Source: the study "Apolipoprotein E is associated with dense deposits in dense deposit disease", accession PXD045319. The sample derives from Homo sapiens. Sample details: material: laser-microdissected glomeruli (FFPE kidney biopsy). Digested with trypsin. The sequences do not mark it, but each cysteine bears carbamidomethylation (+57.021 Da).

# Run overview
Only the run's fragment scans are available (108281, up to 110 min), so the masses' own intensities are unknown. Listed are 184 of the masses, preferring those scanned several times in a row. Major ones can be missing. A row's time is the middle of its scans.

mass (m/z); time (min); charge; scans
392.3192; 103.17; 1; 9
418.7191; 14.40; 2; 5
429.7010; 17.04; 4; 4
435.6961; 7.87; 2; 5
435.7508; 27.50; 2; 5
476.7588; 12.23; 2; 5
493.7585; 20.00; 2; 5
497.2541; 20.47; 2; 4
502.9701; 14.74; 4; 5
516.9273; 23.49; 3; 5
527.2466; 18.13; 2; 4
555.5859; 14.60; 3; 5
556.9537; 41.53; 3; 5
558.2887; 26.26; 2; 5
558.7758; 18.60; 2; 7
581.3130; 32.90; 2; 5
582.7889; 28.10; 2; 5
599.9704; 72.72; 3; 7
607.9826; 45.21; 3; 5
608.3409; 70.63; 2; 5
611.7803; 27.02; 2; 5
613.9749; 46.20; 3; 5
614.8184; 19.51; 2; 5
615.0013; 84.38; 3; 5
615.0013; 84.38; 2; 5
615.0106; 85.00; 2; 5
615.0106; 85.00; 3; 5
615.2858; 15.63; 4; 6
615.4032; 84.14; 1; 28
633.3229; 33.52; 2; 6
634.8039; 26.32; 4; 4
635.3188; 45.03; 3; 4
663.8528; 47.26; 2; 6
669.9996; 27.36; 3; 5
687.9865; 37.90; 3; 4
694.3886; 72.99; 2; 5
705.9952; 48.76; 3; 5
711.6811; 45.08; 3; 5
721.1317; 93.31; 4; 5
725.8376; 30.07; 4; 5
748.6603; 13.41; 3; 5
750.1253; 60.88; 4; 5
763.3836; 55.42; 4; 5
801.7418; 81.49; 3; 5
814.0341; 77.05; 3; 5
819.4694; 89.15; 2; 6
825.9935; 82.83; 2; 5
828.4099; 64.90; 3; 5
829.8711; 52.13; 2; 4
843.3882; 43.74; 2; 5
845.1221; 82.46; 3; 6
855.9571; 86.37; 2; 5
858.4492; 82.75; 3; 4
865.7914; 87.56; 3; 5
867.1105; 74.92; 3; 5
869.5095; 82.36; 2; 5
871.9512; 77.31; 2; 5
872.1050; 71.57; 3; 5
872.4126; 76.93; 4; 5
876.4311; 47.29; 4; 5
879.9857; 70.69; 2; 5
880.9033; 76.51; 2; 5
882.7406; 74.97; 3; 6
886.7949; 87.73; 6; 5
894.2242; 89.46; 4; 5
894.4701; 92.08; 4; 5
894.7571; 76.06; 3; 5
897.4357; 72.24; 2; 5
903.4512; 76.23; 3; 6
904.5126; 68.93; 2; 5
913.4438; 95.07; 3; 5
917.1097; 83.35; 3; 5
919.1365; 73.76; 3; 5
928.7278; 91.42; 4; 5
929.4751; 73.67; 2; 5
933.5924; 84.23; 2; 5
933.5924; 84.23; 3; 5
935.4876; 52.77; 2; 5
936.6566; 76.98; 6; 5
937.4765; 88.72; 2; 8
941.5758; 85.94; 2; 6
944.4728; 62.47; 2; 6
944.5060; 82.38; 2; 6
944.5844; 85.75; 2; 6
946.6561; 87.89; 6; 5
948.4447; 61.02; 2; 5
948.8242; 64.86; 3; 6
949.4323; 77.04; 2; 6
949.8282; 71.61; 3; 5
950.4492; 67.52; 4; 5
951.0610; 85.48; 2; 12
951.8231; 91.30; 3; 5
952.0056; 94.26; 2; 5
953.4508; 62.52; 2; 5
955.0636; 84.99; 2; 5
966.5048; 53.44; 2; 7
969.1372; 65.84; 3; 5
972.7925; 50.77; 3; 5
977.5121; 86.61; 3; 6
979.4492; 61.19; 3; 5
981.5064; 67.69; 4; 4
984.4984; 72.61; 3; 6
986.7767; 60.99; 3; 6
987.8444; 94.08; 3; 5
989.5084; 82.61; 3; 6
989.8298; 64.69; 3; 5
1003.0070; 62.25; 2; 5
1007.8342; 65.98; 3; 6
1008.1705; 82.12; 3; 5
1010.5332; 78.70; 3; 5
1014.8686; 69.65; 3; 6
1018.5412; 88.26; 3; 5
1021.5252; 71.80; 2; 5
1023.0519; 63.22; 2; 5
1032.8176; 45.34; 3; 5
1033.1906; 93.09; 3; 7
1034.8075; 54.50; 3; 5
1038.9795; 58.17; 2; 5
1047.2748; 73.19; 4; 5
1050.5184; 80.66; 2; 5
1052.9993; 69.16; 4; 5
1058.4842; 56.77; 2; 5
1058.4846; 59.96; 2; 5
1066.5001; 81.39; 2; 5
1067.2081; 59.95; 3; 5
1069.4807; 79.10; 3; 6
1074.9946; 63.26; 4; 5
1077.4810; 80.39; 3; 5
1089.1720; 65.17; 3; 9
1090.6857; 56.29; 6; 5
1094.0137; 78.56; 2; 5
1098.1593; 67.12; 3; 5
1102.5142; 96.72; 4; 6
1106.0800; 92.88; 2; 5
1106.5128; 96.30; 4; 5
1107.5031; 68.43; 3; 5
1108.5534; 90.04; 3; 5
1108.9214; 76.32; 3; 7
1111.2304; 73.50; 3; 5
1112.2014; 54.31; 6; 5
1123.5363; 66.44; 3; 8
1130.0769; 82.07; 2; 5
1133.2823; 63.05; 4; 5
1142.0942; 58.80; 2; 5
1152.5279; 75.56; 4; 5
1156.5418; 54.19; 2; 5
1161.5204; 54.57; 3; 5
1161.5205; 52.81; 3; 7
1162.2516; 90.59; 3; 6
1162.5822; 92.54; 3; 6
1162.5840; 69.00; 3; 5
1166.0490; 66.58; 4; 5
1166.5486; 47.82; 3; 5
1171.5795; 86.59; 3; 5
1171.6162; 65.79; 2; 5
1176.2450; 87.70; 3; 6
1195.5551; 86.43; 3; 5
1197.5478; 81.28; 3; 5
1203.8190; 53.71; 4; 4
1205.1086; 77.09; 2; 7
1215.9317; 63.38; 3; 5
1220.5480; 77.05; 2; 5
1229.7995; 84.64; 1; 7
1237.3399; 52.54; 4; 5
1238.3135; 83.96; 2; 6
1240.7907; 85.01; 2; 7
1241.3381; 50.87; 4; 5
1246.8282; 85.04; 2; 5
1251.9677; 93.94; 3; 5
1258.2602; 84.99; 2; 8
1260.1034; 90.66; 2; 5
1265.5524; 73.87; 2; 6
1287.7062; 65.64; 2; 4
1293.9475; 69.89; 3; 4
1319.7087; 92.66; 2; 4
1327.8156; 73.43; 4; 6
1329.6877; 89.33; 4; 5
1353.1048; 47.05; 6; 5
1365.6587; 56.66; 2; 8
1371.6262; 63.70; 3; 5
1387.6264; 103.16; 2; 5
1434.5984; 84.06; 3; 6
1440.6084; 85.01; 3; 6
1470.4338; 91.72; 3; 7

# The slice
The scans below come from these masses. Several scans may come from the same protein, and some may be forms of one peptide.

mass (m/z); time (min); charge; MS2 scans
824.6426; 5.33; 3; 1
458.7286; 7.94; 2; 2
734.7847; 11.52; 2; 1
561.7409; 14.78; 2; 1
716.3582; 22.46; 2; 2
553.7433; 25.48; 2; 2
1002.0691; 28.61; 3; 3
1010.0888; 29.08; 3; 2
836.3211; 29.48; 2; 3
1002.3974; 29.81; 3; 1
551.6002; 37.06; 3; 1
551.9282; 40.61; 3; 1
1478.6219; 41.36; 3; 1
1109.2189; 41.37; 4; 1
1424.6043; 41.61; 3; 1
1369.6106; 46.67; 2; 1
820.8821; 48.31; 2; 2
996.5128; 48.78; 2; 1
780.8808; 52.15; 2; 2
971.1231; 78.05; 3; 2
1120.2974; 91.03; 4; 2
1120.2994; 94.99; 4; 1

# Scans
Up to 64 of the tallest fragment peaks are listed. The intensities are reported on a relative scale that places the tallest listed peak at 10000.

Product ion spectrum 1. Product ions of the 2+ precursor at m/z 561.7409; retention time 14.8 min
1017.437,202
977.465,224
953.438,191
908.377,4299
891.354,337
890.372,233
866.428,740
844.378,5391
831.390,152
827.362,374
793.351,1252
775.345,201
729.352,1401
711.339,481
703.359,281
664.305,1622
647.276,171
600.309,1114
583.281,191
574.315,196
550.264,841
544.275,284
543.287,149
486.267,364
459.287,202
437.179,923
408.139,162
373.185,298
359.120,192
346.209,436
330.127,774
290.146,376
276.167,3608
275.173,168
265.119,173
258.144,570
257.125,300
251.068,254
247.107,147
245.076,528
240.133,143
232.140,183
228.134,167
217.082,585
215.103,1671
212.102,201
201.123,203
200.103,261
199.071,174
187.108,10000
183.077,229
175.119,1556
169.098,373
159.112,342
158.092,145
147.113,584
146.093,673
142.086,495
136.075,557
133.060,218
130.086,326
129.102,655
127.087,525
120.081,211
Putative IDs:
1. DVDQ(deam)NLM(ox)DR 0.99
Protein: Laminin subunit gamma-1 (LAMC1, P11047)
Peak assignments: 158.092 [y1-NH3], 175.119 [y1], 187.108 [a2], 215.103 [b2], 217.082 [int. DQ(deam)-CO], 228.134 [int. NL], 245.076 [int. DQ(deam)], 290.146 [y2], 330.127 [b3], 359.120 [int. DQ(deam)N], 373.185 [y3-CH4SO], 437.179 [y3], 486.267 [y4-CH4SO], 550.264 [y4], 600.309 [y5-CH4SO], 647.276 [y5-NH3], 664.305 [y5], 729.352 [y6-CH4SO], 775.345 [y6-H2O], 793.351 [y6], 844.378 [y7-CH4SO], 890.372 [y7-H2O], 891.354 [y7-NH3], 908.377 [y7]

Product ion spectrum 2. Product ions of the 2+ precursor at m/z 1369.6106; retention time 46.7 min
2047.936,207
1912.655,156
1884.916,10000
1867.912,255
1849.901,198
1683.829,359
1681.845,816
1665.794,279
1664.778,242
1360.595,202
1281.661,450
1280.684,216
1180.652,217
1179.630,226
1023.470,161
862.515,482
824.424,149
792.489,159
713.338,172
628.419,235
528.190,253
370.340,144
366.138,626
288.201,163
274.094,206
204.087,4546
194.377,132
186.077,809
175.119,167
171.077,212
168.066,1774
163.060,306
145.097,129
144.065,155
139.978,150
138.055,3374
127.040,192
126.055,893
Putative IDs:
1. TAN(HexNAc2Hex4)DTSTEAYNLLLR isolated at M+2 0.90
Protein: Laminin subunit gamma-1 (LAMC1, P11047)
Peak assignments: 138.055 [oxonium HexNAc fragment], 144.065 [oxonium HexNAc fragment], 145.097 [a2], 168.066 [oxonium HexNAc-2H2O], 175.119 [y1], 186.077 [oxonium HexNAc-H2O], 204.087 [oxonium HexNAc], 288.201 [y2], 366.138 [oxonium HexHexNAc], 528.190 [oxonium Hex2HexNAc], 628.419 [y5], 862.515 [y7], 1179.630 [y10], 1280.684 [y11], 1681.845 [Y0], 1884.916 [Y1]

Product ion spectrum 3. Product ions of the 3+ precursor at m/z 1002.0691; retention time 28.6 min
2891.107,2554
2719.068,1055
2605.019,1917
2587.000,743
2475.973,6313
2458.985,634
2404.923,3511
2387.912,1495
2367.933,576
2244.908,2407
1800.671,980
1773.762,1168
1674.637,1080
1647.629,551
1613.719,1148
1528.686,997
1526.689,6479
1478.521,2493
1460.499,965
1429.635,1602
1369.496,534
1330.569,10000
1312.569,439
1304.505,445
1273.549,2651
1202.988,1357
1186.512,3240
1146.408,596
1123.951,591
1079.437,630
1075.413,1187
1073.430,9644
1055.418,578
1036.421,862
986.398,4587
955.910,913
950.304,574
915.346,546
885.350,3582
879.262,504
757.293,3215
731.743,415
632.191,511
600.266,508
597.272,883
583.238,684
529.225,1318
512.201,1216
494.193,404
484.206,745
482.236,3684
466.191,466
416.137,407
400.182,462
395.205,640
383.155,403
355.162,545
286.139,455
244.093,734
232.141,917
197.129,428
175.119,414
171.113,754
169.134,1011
Putative IDs:
1. LGN(deam)NEACSSCHCSPVGSLSTQCDSYGR 0.95
Protein: Laminin subunit gamma-1 (LAMC1, P11047)
Peak assignments: 169.134 [int. PV-CO], 171.113 [b2], 175.119 [y1], 197.129 [int. PV], 232.141 [y2], 244.093 [int. NE], 286.139 [b3], 383.155 [b4-NH3], 395.205 [y3], 400.182 [b4], 482.236 [y4], 512.201 [b5-NH3], 529.225 [b5], 583.238 [b6-NH3], 600.266 [b6], 757.293 [y6], 885.350 [y7], 955.910 [y17²⁺], 986.398 [y8], 1055.418 [y9-H2O], 1073.430 [y9], 1079.437 [y19²⁺], 1186.512 [y10], 1273.549 [y11], 1312.569 [y12-H2O], 1330.569 [y12], 1429.635 [y13], 1460.499 [b13-H2O], 1478.521 [b13], 1526.689 [y14], 1613.719 [y15], 1674.637 [b15], 1773.762 [y16], 1800.671 [b17-H2O], 2244.908 [y20], 2387.912 [y21-NH3], 2404.923 [y21], 2475.973 [y22], 2587.000 [y23-H2O], 2605.019 [y23], 2719.068 [y24], 2891.107 [y26]

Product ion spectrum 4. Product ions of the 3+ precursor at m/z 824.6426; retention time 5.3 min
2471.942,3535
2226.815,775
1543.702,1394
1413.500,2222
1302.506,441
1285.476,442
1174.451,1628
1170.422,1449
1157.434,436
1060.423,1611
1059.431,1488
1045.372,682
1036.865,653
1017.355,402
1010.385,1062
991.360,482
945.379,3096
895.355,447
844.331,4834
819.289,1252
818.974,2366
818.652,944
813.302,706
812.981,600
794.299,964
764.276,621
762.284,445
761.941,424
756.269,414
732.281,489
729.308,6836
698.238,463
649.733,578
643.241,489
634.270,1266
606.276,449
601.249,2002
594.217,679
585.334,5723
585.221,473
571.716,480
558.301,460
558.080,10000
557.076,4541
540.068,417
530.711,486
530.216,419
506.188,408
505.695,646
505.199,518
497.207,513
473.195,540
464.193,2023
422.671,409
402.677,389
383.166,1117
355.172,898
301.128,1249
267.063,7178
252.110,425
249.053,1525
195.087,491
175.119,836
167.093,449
Putative IDs:
1. STGHGGHCTN(deam)CQDNTDGAHCER 0.90
2. STGHGGHCTNCQ(deam)DNTDGAHCER 0.05
Same sequence; the site is what is uncertain.
Protein: Laminin subunit gamma-1 (LAMC1, P11047)
Peak assignments (first sequence): 167.093 [int. GH-CO], 175.119 [y1], 195.087 [int. GH], 252.110 [int. GHG], 301.128 [y4²⁺], 355.172 [a4], 383.166 [b4], 422.671 [y7²⁺], 464.193 [y3], 473.195 [y8²⁺], 497.207 [b6], 505.695 [b10²⁺], 530.216 [y9²⁺], 601.249 [y4], 606.276 [a7], 634.270 [b7], 643.241 [y11-NH3²⁺], 649.733 [b12²⁺], 698.238 [b13-H2O²⁺], 729.308 [y6], 764.276 [b14²⁺], 794.299 [b8], 818.652 [p-H2O³⁺], 818.974 [p-NH3³⁺], 844.331 [y7], 895.355 [b9], 945.379 [y8], 1010.385 [b10], 1036.865 [y18-NH3²⁺], 1045.372 [y18²⁺], 1059.431 [y9], 1157.434 [y10-NH3], 1170.422 [b11], 1174.451 [y10], 1285.476 [y11-NH3], 1302.506 [y11], 1413.500 [b13], 2226.815 [y19]

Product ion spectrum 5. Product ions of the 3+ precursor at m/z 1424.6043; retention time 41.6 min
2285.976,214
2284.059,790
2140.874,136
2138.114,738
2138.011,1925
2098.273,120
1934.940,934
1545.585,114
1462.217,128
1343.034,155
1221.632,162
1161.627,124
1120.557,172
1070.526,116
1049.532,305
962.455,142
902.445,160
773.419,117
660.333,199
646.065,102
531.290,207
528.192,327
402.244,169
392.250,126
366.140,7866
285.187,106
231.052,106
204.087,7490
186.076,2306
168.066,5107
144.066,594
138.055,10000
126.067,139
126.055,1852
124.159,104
Putative IDs:
1. TLAGEN(HexNAc6Hex6Fuc1)QTAFEIEELNR 0.90
Protein: Laminin subunit gamma-1 (LAMC1, P11047)
Peak assignments: 138.055 [oxonium HexNAc fragment], 144.066 [oxonium HexNAc fragment], 168.066 [oxonium HexNAc-2H2O], 186.076 [oxonium HexNAc-H2O], 204.087 [oxonium HexNAc], 366.140 [oxonium HexHexNAc], 402.244 [y3], 528.192 [oxonium Hex2HexNAc], 531.290 [y4], 660.333 [y5], 773.419 [y6], 902.445 [y7], 1049.532 [y8], 1120.557 [y9], 1221.632 [y10], 1934.940 [Y0], 2138.011 [Y1], 2284.059 [Y1+Fuc]

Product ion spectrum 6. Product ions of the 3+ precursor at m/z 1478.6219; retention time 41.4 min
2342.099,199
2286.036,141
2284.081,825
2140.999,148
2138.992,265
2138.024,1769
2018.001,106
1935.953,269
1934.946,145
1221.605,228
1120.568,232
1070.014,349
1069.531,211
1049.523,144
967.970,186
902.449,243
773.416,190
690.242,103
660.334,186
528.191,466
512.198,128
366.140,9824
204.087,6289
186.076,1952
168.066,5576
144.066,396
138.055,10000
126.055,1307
Putative IDs:
1. TLAGEN(HexNAc6Hex7Fuc1)QTAFEIEELNR 0.90
Protein: Laminin subunit gamma-1 (LAMC1, P11047)
Peak assignments: 138.055 [oxonium HexNAc fragment], 144.066 [oxonium HexNAc fragment], 168.066 [oxonium HexNAc-2H2O], 186.076 [oxonium HexNAc-H2O], 204.087 [oxonium HexNAc], 366.140 [oxonium HexHexNAc], 512.198 [oxonium HexHexNAcFuc], 528.191 [oxonium Hex2HexNAc], 660.334 [y5], 773.416 [y6], 902.449 [y7], 967.970 [Y0²⁺], 1049.523 [y8], 1069.531 [Y1²⁺], 1120.568 [y9], 1221.605 [y10], 1934.946 [Y0], 1935.953 [Y0 M+1], 2138.024 [Y1], 2284.081 [Y1+Fuc]

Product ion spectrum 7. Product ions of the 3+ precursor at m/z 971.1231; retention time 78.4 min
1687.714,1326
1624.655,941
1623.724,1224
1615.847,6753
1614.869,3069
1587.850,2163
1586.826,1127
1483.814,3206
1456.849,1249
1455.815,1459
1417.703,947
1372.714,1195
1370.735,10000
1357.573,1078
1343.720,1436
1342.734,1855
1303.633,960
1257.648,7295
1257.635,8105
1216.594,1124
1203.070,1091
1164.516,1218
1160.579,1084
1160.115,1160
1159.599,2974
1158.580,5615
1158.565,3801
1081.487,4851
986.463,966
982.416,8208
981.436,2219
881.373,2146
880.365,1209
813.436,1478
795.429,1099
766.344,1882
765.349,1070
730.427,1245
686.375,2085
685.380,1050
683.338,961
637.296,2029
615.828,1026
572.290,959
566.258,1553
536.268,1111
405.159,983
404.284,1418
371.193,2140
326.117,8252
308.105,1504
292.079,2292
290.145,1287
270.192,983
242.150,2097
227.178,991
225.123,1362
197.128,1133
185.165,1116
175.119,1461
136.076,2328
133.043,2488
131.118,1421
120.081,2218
Putative IDs:
1. LQELESLIANLGTGDEM(ox)VTDQ(deam)AFEDR 0.90
Protein: Laminin subunit gamma-1 (LAMC1, P11047)
Peak assignments: 120.081 [immonium F], 175.119 [y1], 225.123 [b2-NH3], 242.150 [b2], 290.145 [y2], 371.193 [b3], 566.258 [y4], 637.296 [y5], 683.338 [b6-NH3], 766.344 [y6], 795.429 [b7-H2O], 813.436 [b7], 881.373 [y7], 982.416 [y8], 1081.487 [y9], 1164.516 [y10-CH4SO], 1357.573 [y11]

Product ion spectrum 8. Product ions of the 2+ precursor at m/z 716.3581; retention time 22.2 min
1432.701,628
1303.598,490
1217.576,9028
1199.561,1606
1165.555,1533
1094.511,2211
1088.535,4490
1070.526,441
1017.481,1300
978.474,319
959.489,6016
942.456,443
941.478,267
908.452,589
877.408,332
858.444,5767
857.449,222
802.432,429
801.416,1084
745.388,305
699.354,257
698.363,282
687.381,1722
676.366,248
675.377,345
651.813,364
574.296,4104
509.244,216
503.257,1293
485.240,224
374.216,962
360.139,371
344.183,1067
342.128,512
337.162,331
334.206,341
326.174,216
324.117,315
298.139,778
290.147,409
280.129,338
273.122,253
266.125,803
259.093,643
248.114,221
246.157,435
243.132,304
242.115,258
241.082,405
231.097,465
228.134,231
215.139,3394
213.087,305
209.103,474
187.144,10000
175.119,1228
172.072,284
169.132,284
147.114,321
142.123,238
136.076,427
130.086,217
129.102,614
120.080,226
Putative IDs:
1. TIEETGNLAEQAR 0.99
Protein: Laminin subunit gamma-1 (LAMC1, P11047)
Peak assignments: 172.072 [int. GN], 175.119 [y1], 187.144 [a2], 213.087 [int. ET-H2O], 215.139 [b2], 228.134 [int. NL], 231.097 [int. ET], 241.082 [int. EE-H2O], 243.132 [int. IE], 246.157 [y2], 259.093 [int. EE], 273.122 [int. TGN], 326.174 [b3-H2O], 342.128 [int. EET-H2O], 344.183 [b3], 360.139 [int. EET], 374.216 [y3], 503.257 [y4], 574.296 [y5], 687.381 [y6], 801.416 [y7], 858.444 [y8], 941.478 [y9-H2O], 942.456 [y9-NH3], 959.489 [y9], 1070.526 [y10-H2O], 1088.535 [y10], 1199.561 [y11-H2O], 1217.576 [y11]

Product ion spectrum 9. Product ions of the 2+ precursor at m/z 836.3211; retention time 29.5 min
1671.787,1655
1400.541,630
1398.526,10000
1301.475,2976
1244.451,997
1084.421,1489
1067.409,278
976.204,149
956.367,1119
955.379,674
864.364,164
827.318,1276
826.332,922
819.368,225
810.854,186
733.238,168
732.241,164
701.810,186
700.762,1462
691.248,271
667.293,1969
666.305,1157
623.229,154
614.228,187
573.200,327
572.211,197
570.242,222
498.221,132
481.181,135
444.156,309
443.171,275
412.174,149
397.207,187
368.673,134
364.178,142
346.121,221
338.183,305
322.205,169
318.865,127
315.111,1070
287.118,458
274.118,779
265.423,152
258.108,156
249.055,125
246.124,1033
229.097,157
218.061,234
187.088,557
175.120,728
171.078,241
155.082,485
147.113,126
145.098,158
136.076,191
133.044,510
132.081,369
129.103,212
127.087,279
Putative IDs:
1. SWPGCQ(deam)ECPACYR 0.75
Protein: Laminin subunit gamma-1 (LAMC1, P11047), if the peptide is right
Peak assignments: 127.087 [int. PG-CO], 133.044 [immonium C(cam)], 136.076 [immonium Y], 155.082 [int. PG], 175.120 [y1], 218.061 [int. GC], 246.124 [a2], 274.118 [b2], 315.111 [int. PGC], 338.183 [y2], 444.156 [int. PGCQ(deam)], 573.200 [int. PGCQ(deam)E], 666.305 [y5], 691.248 [y11-NH3²⁺], 826.332 [y6], 827.318 [p-H2O²⁺], 955.379 [y7], 1084.421 [y8], 1244.451 [y9], 1301.475 [y10], 1398.526 [y11]

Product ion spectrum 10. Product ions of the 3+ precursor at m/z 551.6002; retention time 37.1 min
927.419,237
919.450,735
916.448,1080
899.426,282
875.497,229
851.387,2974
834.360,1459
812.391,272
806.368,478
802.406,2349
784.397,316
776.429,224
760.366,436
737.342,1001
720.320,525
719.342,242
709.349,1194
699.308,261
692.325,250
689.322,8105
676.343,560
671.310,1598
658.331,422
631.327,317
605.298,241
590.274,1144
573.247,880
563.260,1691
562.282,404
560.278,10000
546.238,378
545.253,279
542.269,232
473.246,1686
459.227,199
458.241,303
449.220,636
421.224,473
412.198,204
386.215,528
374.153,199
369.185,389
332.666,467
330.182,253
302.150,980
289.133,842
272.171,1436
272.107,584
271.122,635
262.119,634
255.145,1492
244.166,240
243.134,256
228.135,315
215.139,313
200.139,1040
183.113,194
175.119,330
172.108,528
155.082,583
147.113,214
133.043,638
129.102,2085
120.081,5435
Putative IDs:
1. CKPGFFNLESSNPR 0.98
Protein: Laminin subunit gamma-1 (LAMC1, P11047)
Peak assignments: 120.081 [immonium F], 133.043 [a1], 155.082 [int. PG], 175.119 [y1], 200.139 [int. NL-CO], 215.139 [int. LE-CO], 228.135 [int. NL], 243.134 [int. LE], 255.145 [y2-NH3], 262.119 [int. FN], 271.122 [b2-H2O], 272.107 [b2-NH3], 272.171 [y2], 289.133 [b2], 302.150 [int. PGF], 369.185 [y3-NH3], 386.215 [y3], 449.220 [int. PGFF], 473.246 [y4], 542.269 [y5-H2O], 560.278 [y5], 562.282 [a5], 563.260 [int. PGFFN], 573.247 [b5-NH3], 590.274 [b5], 671.310 [y6-H2O], 676.343 [int. PGFFNL], 689.322 [y6], 709.349 [a6], 720.320 [b6-NH3], 737.342 [b6], 784.397 [y7-H2O], 802.406 [y7], 834.360 [b7-NH3], 851.387 [b7], 899.426 [y8-NH3], 916.448 [y8]

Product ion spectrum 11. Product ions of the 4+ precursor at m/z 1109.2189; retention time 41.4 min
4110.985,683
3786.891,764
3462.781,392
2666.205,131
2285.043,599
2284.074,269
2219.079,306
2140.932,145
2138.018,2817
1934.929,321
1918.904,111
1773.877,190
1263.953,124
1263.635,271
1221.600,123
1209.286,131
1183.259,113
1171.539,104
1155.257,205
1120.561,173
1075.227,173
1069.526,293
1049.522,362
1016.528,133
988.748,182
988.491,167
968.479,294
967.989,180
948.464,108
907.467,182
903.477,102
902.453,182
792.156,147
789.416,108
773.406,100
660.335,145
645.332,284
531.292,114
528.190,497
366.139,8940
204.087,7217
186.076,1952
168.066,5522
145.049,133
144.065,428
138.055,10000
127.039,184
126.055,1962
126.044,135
Putative IDs:
1. TLAGEN(HexNAc6Hex7Fuc1)QTAFEIEELNR 0.90
Protein: Laminin subunit gamma-1 (LAMC1, P11047)
Peak assignments: 138.055 [oxonium HexNAc fragment], 144.065 [oxonium HexNAc fragment], 168.066 [oxonium HexNAc-2H2O], 186.076 [oxonium HexNAc-H2O], 204.087 [oxonium HexNAc], 366.139 [oxonium HexHexNAc], 528.190 [oxonium Hex2HexNAc], 531.292 [y4], 660.335 [y5], 773.406 [y6], 902.453 [y7], 967.989 [Y0²⁺], 1049.522 [y8], 1069.526 [Y1²⁺], 1120.561 [y9], 1221.600 [y10], 1934.929 [Y0], 2138.018 [Y1], 2284.074 [Y1+Fuc]

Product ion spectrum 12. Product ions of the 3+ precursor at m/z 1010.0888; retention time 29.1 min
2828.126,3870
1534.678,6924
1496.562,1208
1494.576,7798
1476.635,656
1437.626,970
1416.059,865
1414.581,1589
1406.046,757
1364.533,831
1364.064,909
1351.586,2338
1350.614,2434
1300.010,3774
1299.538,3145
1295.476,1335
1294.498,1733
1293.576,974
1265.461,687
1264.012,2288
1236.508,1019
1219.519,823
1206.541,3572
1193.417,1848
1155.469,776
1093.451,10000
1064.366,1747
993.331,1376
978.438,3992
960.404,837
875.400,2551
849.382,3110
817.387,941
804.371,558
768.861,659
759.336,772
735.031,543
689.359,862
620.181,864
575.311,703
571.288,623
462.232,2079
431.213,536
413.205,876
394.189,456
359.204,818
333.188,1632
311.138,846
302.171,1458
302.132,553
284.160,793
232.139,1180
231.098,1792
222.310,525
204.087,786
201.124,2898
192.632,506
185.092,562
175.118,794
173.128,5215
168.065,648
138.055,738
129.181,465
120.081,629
Putative IDs:
1. SLTEAGCRPCSCDPSGSIDECNIETGR 0.99
Protein: Laminin subunit gamma-1 (LAMC1, P11047)
Peak assignments: 173.128 [a2], 175.118 [y1], 185.092 [int. PS], 201.124 [b2], 231.098 [int. TE], 232.139 [y2], 284.160 [b3-H2O], 302.132 [int. TEA], 302.171 [b3], 333.188 [y3], 413.205 [b4-H2O], 431.213 [b4], 462.232 [y4], 575.311 [y5], 620.181 [int. PCSCD], 689.359 [y6], 759.336 [y14-NH3²⁺], 849.382 [y7], 875.400 [b8], 960.404 [y8-H2O], 978.438 [y8], 1093.451 [y9], 1155.469 [y20²⁺], 1206.541 [y10], 1219.519 [b11], 1264.012 [y22²⁺], 1293.576 [y11], 1299.538 [y23²⁺], 1350.614 [y12], 1364.064 [y24²⁺], 1406.046 [y25-NH3²⁺], 1414.581 [y25²⁺], 1437.626 [y13], 1494.576 [b13], 1534.678 [y14], 2828.126 [y25]

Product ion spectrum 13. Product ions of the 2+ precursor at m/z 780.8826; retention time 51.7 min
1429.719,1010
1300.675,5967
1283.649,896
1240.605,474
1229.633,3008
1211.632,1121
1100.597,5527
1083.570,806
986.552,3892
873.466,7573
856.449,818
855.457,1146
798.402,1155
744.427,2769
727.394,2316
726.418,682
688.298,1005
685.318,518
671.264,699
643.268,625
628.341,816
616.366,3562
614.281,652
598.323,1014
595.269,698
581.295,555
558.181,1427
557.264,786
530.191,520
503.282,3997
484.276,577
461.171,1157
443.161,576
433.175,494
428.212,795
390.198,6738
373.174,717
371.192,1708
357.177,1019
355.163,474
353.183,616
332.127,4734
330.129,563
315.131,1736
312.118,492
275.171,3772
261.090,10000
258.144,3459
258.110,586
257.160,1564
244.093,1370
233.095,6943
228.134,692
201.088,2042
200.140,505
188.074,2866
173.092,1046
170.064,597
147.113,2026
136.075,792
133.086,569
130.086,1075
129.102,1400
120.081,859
Putative IDs:
1. MEAENLEQLIDQK 0.99
Protein: Laminin subunit gamma-1 (LAMC1, P11047)
Peak assignments: 129.102 [y1-H2O], 130.086 [y1-NH3], 147.113 [y1], 173.092 [int. EA-CO], 200.140 [int. NL-CO], 201.088 [int. EA], 228.134 [int. NL], 233.095 [a2], 244.093 [int. EN], 257.160 [y2-H2O], 258.110 [int. EQ], 258.144 [y2-NH3], 261.090 [b2], 275.171 [y2], 312.118 [int. EAE-H2O], 315.131 [int. AEN], 330.129 [int. EAE], 332.127 [b3], 353.183 [int. LEQ-H2O], 357.177 [int. ENL], 371.192 [int. LEQ], 373.174 [y3-NH3], 390.198 [y3], 428.212 [int. AENL], 433.175 [a4], 443.161 [b4-H2O], 461.171 [b4], 484.276 [int. LEQL], 503.282 [y4], 558.181 [b5-NH3], 616.366 [y5], 671.264 [b6-NH3], 688.298 [b6], 726.418 [y6-H2O], 727.394 [y6-NH3], 744.427 [y6], 855.457 [y7-H2O], 856.449 [y7-NH3], 873.466 [y7], 986.552 [y8], 1083.570 [y9-NH3], 1100.597 [y9], 1211.632 [y10-H2O], 1229.633 [y10], 1283.649 [y11-NH3], 1300.675 [y11], 1429.719 [y12]

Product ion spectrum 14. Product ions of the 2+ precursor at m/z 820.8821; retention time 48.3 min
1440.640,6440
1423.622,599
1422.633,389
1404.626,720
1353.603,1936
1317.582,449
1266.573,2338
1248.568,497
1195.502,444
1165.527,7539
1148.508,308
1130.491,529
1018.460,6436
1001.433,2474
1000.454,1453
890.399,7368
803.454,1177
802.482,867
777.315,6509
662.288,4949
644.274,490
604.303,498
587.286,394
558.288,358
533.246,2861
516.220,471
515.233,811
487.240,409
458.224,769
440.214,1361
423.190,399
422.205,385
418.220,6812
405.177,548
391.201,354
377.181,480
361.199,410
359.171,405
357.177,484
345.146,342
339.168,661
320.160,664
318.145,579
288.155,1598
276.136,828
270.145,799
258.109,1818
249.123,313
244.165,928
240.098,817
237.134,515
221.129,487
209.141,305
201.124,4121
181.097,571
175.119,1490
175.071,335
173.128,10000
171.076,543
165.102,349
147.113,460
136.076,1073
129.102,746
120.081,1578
Putative IDs:
1. SISSTFQIDEDGWR 0.99
Protein: Laminin subunit gamma-1 (LAMC1, P11047)
Peak assignments: 120.081 [immonium F], 173.128 [a2], 175.071 [int. SS], 175.119 [y1], 201.124 [b2], 221.129 [int. TF-CO], 249.123 [int. TF], 270.145 [b3-H2O], 276.136 [int. FQ], 288.155 [b3], 357.177 [b4-H2O], 359.171 [int. TFQ-H2O], 361.199 [y2], 377.181 [int. TFQ], 418.220 [y3], 423.190 [int. SSTF], 458.224 [b5-H2O], 515.233 [y4-H2O], 516.220 [y4-NH3], 533.246 [y4], 644.274 [y5-H2O], 662.288 [y5], 777.315 [y6], 890.399 [y7], 1000.454 [y8-H2O], 1001.433 [y8-NH3], 1018.460 [y8], 1148.508 [y9-NH3], 1165.527 [y9], 1248.568 [y10-H2O], 1266.573 [y10], 1353.603 [y11], 1422.633 [y12-H2O], 1423.622 [y12-NH3], 1440.640 [y12]

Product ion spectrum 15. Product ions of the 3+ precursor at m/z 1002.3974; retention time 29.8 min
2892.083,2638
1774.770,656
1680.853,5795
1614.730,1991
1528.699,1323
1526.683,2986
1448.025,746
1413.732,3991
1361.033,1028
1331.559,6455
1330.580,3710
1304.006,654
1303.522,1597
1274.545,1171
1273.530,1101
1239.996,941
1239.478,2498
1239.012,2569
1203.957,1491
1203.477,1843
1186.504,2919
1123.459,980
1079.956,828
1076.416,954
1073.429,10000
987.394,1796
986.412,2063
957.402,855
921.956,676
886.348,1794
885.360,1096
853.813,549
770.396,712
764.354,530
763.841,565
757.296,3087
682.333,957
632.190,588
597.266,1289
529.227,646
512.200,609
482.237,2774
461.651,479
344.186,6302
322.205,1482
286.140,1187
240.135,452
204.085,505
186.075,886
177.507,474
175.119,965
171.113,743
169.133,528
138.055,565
Against scan 3, this peptide measures about 0.98 Da heavier. Recurring here: that scan's b2, b3, b5, y1, y4 and y6. Shifted by that mass: scan 3's y7 to 886.348, y8 to 987.394, y11 to 1274.545, y12 to 1331.559, y15 to 1614.730.
Putative IDs:
1. LGN(deam)NEACSSCHCSPVGSLSTQ(deam)CDSYGR 0.65
2. LGNN(deam)EACSSCHCSPVGSLSTQ(deam)CDSYGR 0.30
Same sequence; the site is what is uncertain.
Protein: Laminin subunit gamma-1 (LAMC1, P11047)
Peak assignments (first sequence): 171.113 [b2], 175.119 [y1], 286.140 [b3], 482.237 [y4], 512.200 [b5-NH3], 529.227 [b5], 597.266 [y5], 757.296 [y6], 764.354 [y14²⁺], 886.348 [y7], 957.402 [b18-H2O²⁺], 987.394 [y8], 1079.956 [y19²⁺], 1123.459 [y20²⁺], 1203.477 [y21²⁺], 1239.012 [y22²⁺], 1274.545 [y11], 1303.522 [y23²⁺], 1331.559 [y12], 1614.730 [y15], 1774.770 [y16], 2892.083 [y26]

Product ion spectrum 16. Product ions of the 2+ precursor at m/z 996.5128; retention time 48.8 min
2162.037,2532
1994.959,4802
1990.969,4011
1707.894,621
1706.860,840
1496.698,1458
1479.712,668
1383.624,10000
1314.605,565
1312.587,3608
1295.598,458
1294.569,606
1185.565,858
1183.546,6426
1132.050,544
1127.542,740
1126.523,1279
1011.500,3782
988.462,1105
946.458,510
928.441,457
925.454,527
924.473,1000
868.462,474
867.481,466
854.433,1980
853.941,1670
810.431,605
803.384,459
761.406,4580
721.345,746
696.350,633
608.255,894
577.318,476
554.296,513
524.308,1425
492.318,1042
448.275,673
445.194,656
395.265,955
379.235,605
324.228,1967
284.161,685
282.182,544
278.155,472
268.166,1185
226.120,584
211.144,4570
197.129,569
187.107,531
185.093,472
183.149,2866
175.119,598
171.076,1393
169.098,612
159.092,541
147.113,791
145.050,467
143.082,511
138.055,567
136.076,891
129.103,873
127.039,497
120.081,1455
Putative IDs:
1. VSVPLIAQ(deam)GN(deam)SYPSETTVK 0.99
Protein: Laminin subunit gamma-1 (LAMC1, P11047)
Peak assignments: 129.103 [y1-H2O], 136.076 [immonium Y], 147.113 [y1], 169.098 [b2-H2O], 183.149 [int. PL-CO], 185.093 [int. PS], 187.107 [b2], 197.129 [int. VP], 211.144 [int. PL], 268.166 [b3-H2O], 284.161 [int. SVP], 324.228 [int. PLI], 395.265 [int. PLIA], 448.275 [y4], 524.308 [int. PLIAQ(deam)], 577.318 [y5], 761.406 [y7], 924.473 [y8], 1011.500 [y9], 1126.523 [y10], 1183.546 [y11], 1294.569 [y12-H2O], 1312.587 [y12], 1383.624 [y13], 1496.698 [y14], 1706.860 [y16]

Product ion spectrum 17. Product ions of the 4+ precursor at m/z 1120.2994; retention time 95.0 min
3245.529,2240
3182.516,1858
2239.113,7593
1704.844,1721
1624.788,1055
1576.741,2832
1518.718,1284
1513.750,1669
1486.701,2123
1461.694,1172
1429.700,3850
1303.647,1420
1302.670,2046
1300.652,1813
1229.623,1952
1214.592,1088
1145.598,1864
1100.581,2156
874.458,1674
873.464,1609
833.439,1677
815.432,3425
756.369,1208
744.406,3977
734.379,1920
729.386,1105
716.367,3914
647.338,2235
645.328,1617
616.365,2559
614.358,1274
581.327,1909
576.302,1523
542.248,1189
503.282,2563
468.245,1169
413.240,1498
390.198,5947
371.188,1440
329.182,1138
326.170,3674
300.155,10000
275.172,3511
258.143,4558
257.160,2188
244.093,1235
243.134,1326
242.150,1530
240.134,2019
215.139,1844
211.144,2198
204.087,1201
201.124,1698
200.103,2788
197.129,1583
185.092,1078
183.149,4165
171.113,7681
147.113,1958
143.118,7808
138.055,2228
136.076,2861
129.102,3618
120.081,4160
Putative IDs:
1. AVEIYASVAQLSPLDSETLEN(deam)EAN(deam)NIKM(ox)EAENLEQLIDQK 0.15
2. AVEIYASVAQLSPLDSETLENEAN(deam)NIKM(ox)EAENLEQLIDQK isolated at M+1 0.15
3. AVEIYASVAQLSPLDSETLEN(deam)EANN(deam)IKM(ox)EAENLEQLIDQK 0.15
4. AVEIYASVAQLSPLDSETLENEANN(deam)IKM(ox)EAENLEQLIDQK isolated at M+1 0.10
Protein: Laminin subunit gamma-1 (LAMC1, P11047), if the peptide is right
Peak assignments (first sequence): 129.102 [y1-H2O], 136.076 [immonium Y], 143.118 [a2], 147.113 [y1], 171.113 [b2], 183.149 [int. PL-CO], 185.092 [int. SP], 197.129 [int. TL-H2O], 200.103 [int. AQ], 201.124 [int. LS], 211.144 [int. PL], 215.139 [int. TL], 242.150 [int. QL], 243.134 [int. EI], 244.093 [int. EN], 257.160 [y2-H2O], 258.143 [y2-NH3], 275.172 [y2], 300.155 [b3], 326.170 [int. PLD], 329.182 [int. QLS], 390.198 [y3], 413.240 [b4], 503.282 [y4], 542.248 [int. PLDSE], 576.302 [b5], 616.365 [y5], 647.338 [b6], 716.367 [b7-H2O], 734.379 [b7], 815.432 [b8-H2O], 833.439 [b8], 873.464 [y7], 1100.581 [y9], 1145.598 [b11], 1229.623 [y10], 1300.652 [y11], 1429.700 [y12], 1486.701 [y26-CH4SO²⁺], 1518.718 [y26²⁺], 1576.741 [y13], 1704.844 [y14], 3182.516 [y28-CH4SO]

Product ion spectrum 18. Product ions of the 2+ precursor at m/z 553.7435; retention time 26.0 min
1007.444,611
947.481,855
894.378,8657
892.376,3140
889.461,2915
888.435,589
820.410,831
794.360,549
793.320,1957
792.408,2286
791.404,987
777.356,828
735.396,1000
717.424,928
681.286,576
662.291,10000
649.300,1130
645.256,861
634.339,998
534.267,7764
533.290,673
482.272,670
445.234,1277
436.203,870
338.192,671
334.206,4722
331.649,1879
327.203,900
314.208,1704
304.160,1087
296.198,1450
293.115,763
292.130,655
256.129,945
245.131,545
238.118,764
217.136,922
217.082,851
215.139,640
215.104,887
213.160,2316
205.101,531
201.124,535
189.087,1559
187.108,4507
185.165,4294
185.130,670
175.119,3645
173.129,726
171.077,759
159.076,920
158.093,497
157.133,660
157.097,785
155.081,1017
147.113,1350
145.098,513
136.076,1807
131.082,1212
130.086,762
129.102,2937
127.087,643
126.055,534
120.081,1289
Compared with scan 1, this peptide measures about 15.99 Da lighter. The peaks in common include that scan's b2 and y1. Shifted by that mass: that scan's y4 to 534.267, y6 to 777.356, y7 to 892.376.
Putative IDs:
1. DVDQN(deam)LMDR 0.98
Protein: Laminin subunit gamma-1 (LAMC1, P11047)
Peak assignments: 158.093 [y1-NH3], 175.119 [y1], 187.108 [a2], 215.104 [b2], 534.267 [y4], 649.300 [y5], 777.356 [y6], 892.376 [y7]

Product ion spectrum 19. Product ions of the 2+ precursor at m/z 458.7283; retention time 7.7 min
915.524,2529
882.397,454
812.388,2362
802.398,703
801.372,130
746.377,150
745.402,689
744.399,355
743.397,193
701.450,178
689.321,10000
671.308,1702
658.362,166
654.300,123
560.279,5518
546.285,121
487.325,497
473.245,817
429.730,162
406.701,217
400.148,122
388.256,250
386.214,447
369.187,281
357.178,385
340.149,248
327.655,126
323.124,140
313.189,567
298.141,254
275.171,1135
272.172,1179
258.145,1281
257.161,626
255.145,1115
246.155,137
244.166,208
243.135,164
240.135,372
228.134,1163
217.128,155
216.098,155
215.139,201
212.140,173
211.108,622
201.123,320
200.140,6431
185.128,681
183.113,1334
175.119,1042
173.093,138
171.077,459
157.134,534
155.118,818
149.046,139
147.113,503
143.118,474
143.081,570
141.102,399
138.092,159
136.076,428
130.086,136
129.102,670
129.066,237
Relative to scan 10, this peptide measures about 736.34 Da lighter. Shared peaks include scan 10's y1, y2, y3, y4, y5, y6 and y7.
Putative IDs:
1. NLESSNPR 0.99
Protein: Laminin subunit gamma-1 (LAMC1, P11047)
Peak assignments: 175.119 [y1], 200.140 [a2], 211.108 [b2-NH3], 215.139 [int. LE-CO], 228.134 [b2], 243.135 [int. LE], 255.145 [y2-NH3], 272.172 [y2], 340.149 [b3-NH3], 357.178 [b3], 369.187 [y3-NH3], 386.214 [y3], 473.245 [y4], 560.279 [y5], 671.308 [y6-H2O], 689.321 [y6], 802.398 [y7]

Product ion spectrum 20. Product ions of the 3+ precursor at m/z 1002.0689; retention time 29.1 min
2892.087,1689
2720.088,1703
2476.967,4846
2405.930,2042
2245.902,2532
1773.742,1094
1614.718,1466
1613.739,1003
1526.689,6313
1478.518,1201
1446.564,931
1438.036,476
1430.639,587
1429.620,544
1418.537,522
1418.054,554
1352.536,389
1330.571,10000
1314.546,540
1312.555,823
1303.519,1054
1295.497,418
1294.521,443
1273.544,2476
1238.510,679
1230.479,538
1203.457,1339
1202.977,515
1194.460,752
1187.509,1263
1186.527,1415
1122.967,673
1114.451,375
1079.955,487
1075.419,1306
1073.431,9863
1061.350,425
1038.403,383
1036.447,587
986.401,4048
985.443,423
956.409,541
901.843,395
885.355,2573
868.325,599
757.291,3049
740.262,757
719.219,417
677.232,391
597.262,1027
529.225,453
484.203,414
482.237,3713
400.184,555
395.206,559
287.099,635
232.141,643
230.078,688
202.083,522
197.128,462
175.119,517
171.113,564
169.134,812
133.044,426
Same precursor as scan 3. Recurring here: that scan's y9, y10, y11, y12, y13, y14, y15 and y16.
Putative IDs:
1. LGN(deam)NEACSSCHCSPVGSLSTQCDSYGR 0.50
2. LGNN(deam)EACSSCHCSPVGSLSTQCDSYGR 0.45
Same sequence; the site is what is uncertain.
Protein: Laminin subunit gamma-1 (LAMC1, P11047)
Peak assignments (first sequence): 133.044 [immonium C(cam)], 169.134 [int. PV-CO], 171.113 [b2], 175.119 [y1], 197.128 [int. PV], 202.083 [int. N(deam)N-CO], 230.078 [int. N(deam)N], 232.141 [y2], 287.099 [int. GN(deam)N], 395.206 [y3], 400.184 [b4], 482.237 [y4], 529.225 [b5], 597.262 [y5], 740.262 [y6-NH3], 757.291 [y6], 868.325 [y7-NH3], 885.355 [y7], 986.401 [y8], 1073.431 [y9], 1114.451 [y20-NH3²⁺], 1122.967 [y20²⁺], 1186.527 [y10], 1194.460 [y21-NH3²⁺], 1202.977 [y21²⁺], 1238.510 [y22²⁺], 1273.544 [y11], 1294.521 [y23-NH3²⁺], 1312.555 [y12-H2O], 1330.571 [y12], 1429.620 [y13], 1478.518 [b13], 1526.689 [y14], 1613.739 [y15], 1773.742 [y16]

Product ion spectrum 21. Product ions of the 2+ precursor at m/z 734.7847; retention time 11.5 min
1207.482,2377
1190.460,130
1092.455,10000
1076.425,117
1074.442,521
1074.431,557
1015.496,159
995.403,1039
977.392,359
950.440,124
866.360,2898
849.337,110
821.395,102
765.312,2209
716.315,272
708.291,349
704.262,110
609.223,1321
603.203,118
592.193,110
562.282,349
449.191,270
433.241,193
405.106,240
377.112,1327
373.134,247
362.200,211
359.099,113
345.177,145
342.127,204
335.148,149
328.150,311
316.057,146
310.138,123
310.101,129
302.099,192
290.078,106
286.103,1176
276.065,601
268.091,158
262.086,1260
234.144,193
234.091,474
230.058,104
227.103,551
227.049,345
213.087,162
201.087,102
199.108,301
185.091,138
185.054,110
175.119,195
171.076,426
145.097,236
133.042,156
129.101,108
Putative IDs:
1. TCDPETGVCNCR 0.99
Protein: Laminin subunit gamma-1 (LAMC1, P11047)
Peak assignments: 133.042 [immonium C(cam)], 175.119 [y1], 185.091 [int. DP-CO], 199.108 [int. PE-CO], 213.087 [int. DP], 227.103 [int. PE], 234.091 [a2], 262.086 [b2], 276.065 [int. CD], 310.138 [int. PET-H2O], 328.150 [int. PET], 335.148 [y2], 342.127 [int. DPE], 359.099 [b3-H2O], 377.112 [b3], 449.191 [y3], 592.193 [y4-NH3], 603.203 [b5], 609.223 [y4], 704.262 [b6], 708.291 [y5], 765.312 [y6], 849.337 [y7-NH3], 866.360 [y7], 977.392 [y8-H2O], 995.403 [y8], 1074.442 [y9-H2O], 1092.455 [y9], 1190.460 [y10-NH3], 1207.482 [y10]

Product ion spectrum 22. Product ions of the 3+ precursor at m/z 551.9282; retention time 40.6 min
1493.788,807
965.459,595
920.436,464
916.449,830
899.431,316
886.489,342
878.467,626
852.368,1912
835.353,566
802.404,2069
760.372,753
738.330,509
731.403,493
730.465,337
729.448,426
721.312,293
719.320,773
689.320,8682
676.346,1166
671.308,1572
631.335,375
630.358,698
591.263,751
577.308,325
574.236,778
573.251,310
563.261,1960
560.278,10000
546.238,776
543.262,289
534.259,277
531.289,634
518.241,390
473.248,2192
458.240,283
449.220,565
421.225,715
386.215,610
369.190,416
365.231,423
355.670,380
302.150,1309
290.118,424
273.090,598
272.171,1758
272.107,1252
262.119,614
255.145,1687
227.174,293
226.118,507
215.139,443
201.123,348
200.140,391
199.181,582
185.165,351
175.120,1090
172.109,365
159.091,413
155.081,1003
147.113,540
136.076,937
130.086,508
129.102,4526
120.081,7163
Putative IDs: no peptide assigned

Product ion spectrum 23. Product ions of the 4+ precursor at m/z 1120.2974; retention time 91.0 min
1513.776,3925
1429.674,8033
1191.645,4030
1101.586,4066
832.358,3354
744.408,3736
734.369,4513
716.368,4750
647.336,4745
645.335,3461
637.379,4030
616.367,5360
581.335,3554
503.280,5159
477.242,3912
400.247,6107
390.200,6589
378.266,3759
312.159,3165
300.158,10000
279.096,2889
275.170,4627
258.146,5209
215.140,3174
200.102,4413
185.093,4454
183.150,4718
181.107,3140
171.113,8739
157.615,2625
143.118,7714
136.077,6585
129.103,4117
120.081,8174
Putative IDs:
1. AVEIYASVAQLSPLDSETLENEANN(deam)IKM(ox)EAEN(deam)LEQLIDQK 0.10
2. AVEIYASVAQLSPLDSETLEN(deam)EANNIKM(ox)EAEN(deam)LEQLIDQK 0.10
3. AVEIYASVAQLSPLDSETLENEAN(deam)NIKM(ox)EAEN(deam)LEQLIDQK 0.10
4. AVEIYASVAQ(deam)LSPLDSETLENEANNIKM(ox)EAEN(deam)LEQLIDQK 0.05
Same sequence; the site is what is uncertain.
Protein: Laminin subunit gamma-1 (LAMC1, P11047), if the peptide is right
Peak assignments (first sequence): 129.103 [y1-H2O], 136.077 [immonium Y], 143.118 [a2], 171.113 [b2], 185.093 [int. SP], 200.102 [int. AQ], 215.140 [int. TL], 258.146 [y2-NH3], 275.170 [y2], 300.158 [b3], 390.200 [y3], 503.280 [y4], 616.367 [y5], 647.336 [b6], 716.368 [b7-H2O], 734.369 [b7], 1101.586 [y9]

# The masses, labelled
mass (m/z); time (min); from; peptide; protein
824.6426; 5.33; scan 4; STGHGGHCTN(deam)CQDNTDGAHCER (site uncertain); LAMC1
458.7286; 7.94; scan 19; NLESSNPR; LAMC1
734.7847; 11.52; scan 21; TCDPETGVCNCR; LAMC1
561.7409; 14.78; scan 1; DVDQ(deam)NLM(ox)DR; LAMC1
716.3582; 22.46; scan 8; TIEETGNLAEQAR; LAMC1
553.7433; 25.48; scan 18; DVDQN(deam)LMDR; LAMC1
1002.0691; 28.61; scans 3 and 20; LGN(deam)NEACSSCHCSPVGSLSTQCDSYGR; LAMC1
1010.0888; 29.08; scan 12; SLTEAGCRPCSCDPSGSIDECNIETGR; LAMC1
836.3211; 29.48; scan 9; SWPGCQ(deam)ECPACYR (uncertain); LAMC1, if the peptide is right
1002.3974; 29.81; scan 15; LGN(deam)NEACSSCHCSPVGSLSTQ(deam)CDSYGR (site uncertain); LAMC1
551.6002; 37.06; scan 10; CKPGFFNLESSNPR; LAMC1
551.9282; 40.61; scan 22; not assigned; -
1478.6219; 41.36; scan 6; TLAGEN(HexNAc6Hex7Fuc1)QTAFEIEELNR; LAMC1
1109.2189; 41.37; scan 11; TLAGEN(HexNAc6Hex7Fuc1)QTAFEIEELNR; LAMC1
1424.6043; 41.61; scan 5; TLAGEN(HexNAc6Hex6Fuc1)QTAFEIEELNR; LAMC1
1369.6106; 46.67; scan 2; TAN(HexNAc2Hex4)DTSTEAYNLLLR isolated at M+2; LAMC1
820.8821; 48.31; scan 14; SISSTFQIDEDGWR; LAMC1
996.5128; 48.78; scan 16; VSVPLIAQ(deam)GN(deam)SYPSETTVK; LAMC1
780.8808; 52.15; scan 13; MEAENLEQLIDQK; LAMC1
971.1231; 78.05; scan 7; LQELESLIANLGTGDEM(ox)VTDQ(deam)AFEDR; LAMC1
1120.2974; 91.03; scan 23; AVEIYASVAQLSPLDSETLENEANN(deam)IKM(ox)EAEN(deam)LEQLIDQK (only a guess); LAMC1, if the peptide is right
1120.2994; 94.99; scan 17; AVEIYASVAQLSPLDSETLEN(deam)EAN(deam)NIKM(ox)EAENLEQLIDQK (only a guess); LAMC1, if the peptide is right

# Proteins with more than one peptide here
- Scans 1, 2, 3, 4, 5, 6, 7, 8, 10, 11, 12, 13, 14, 15, 16, 18, 19, 20 and 21: 14 peptides of Laminin subunit gamma-1 (LAMC1, P11047). These scans cover residues 360-381, 389-415, 436-462, 477-490, 514-527, 604-622, 732-743, 1049-1074, 1094-1102, 1123-1135, 1203-1234 and 1291-1303 of its 1609 residues. Scans 9, 17 and 23 may belong here too.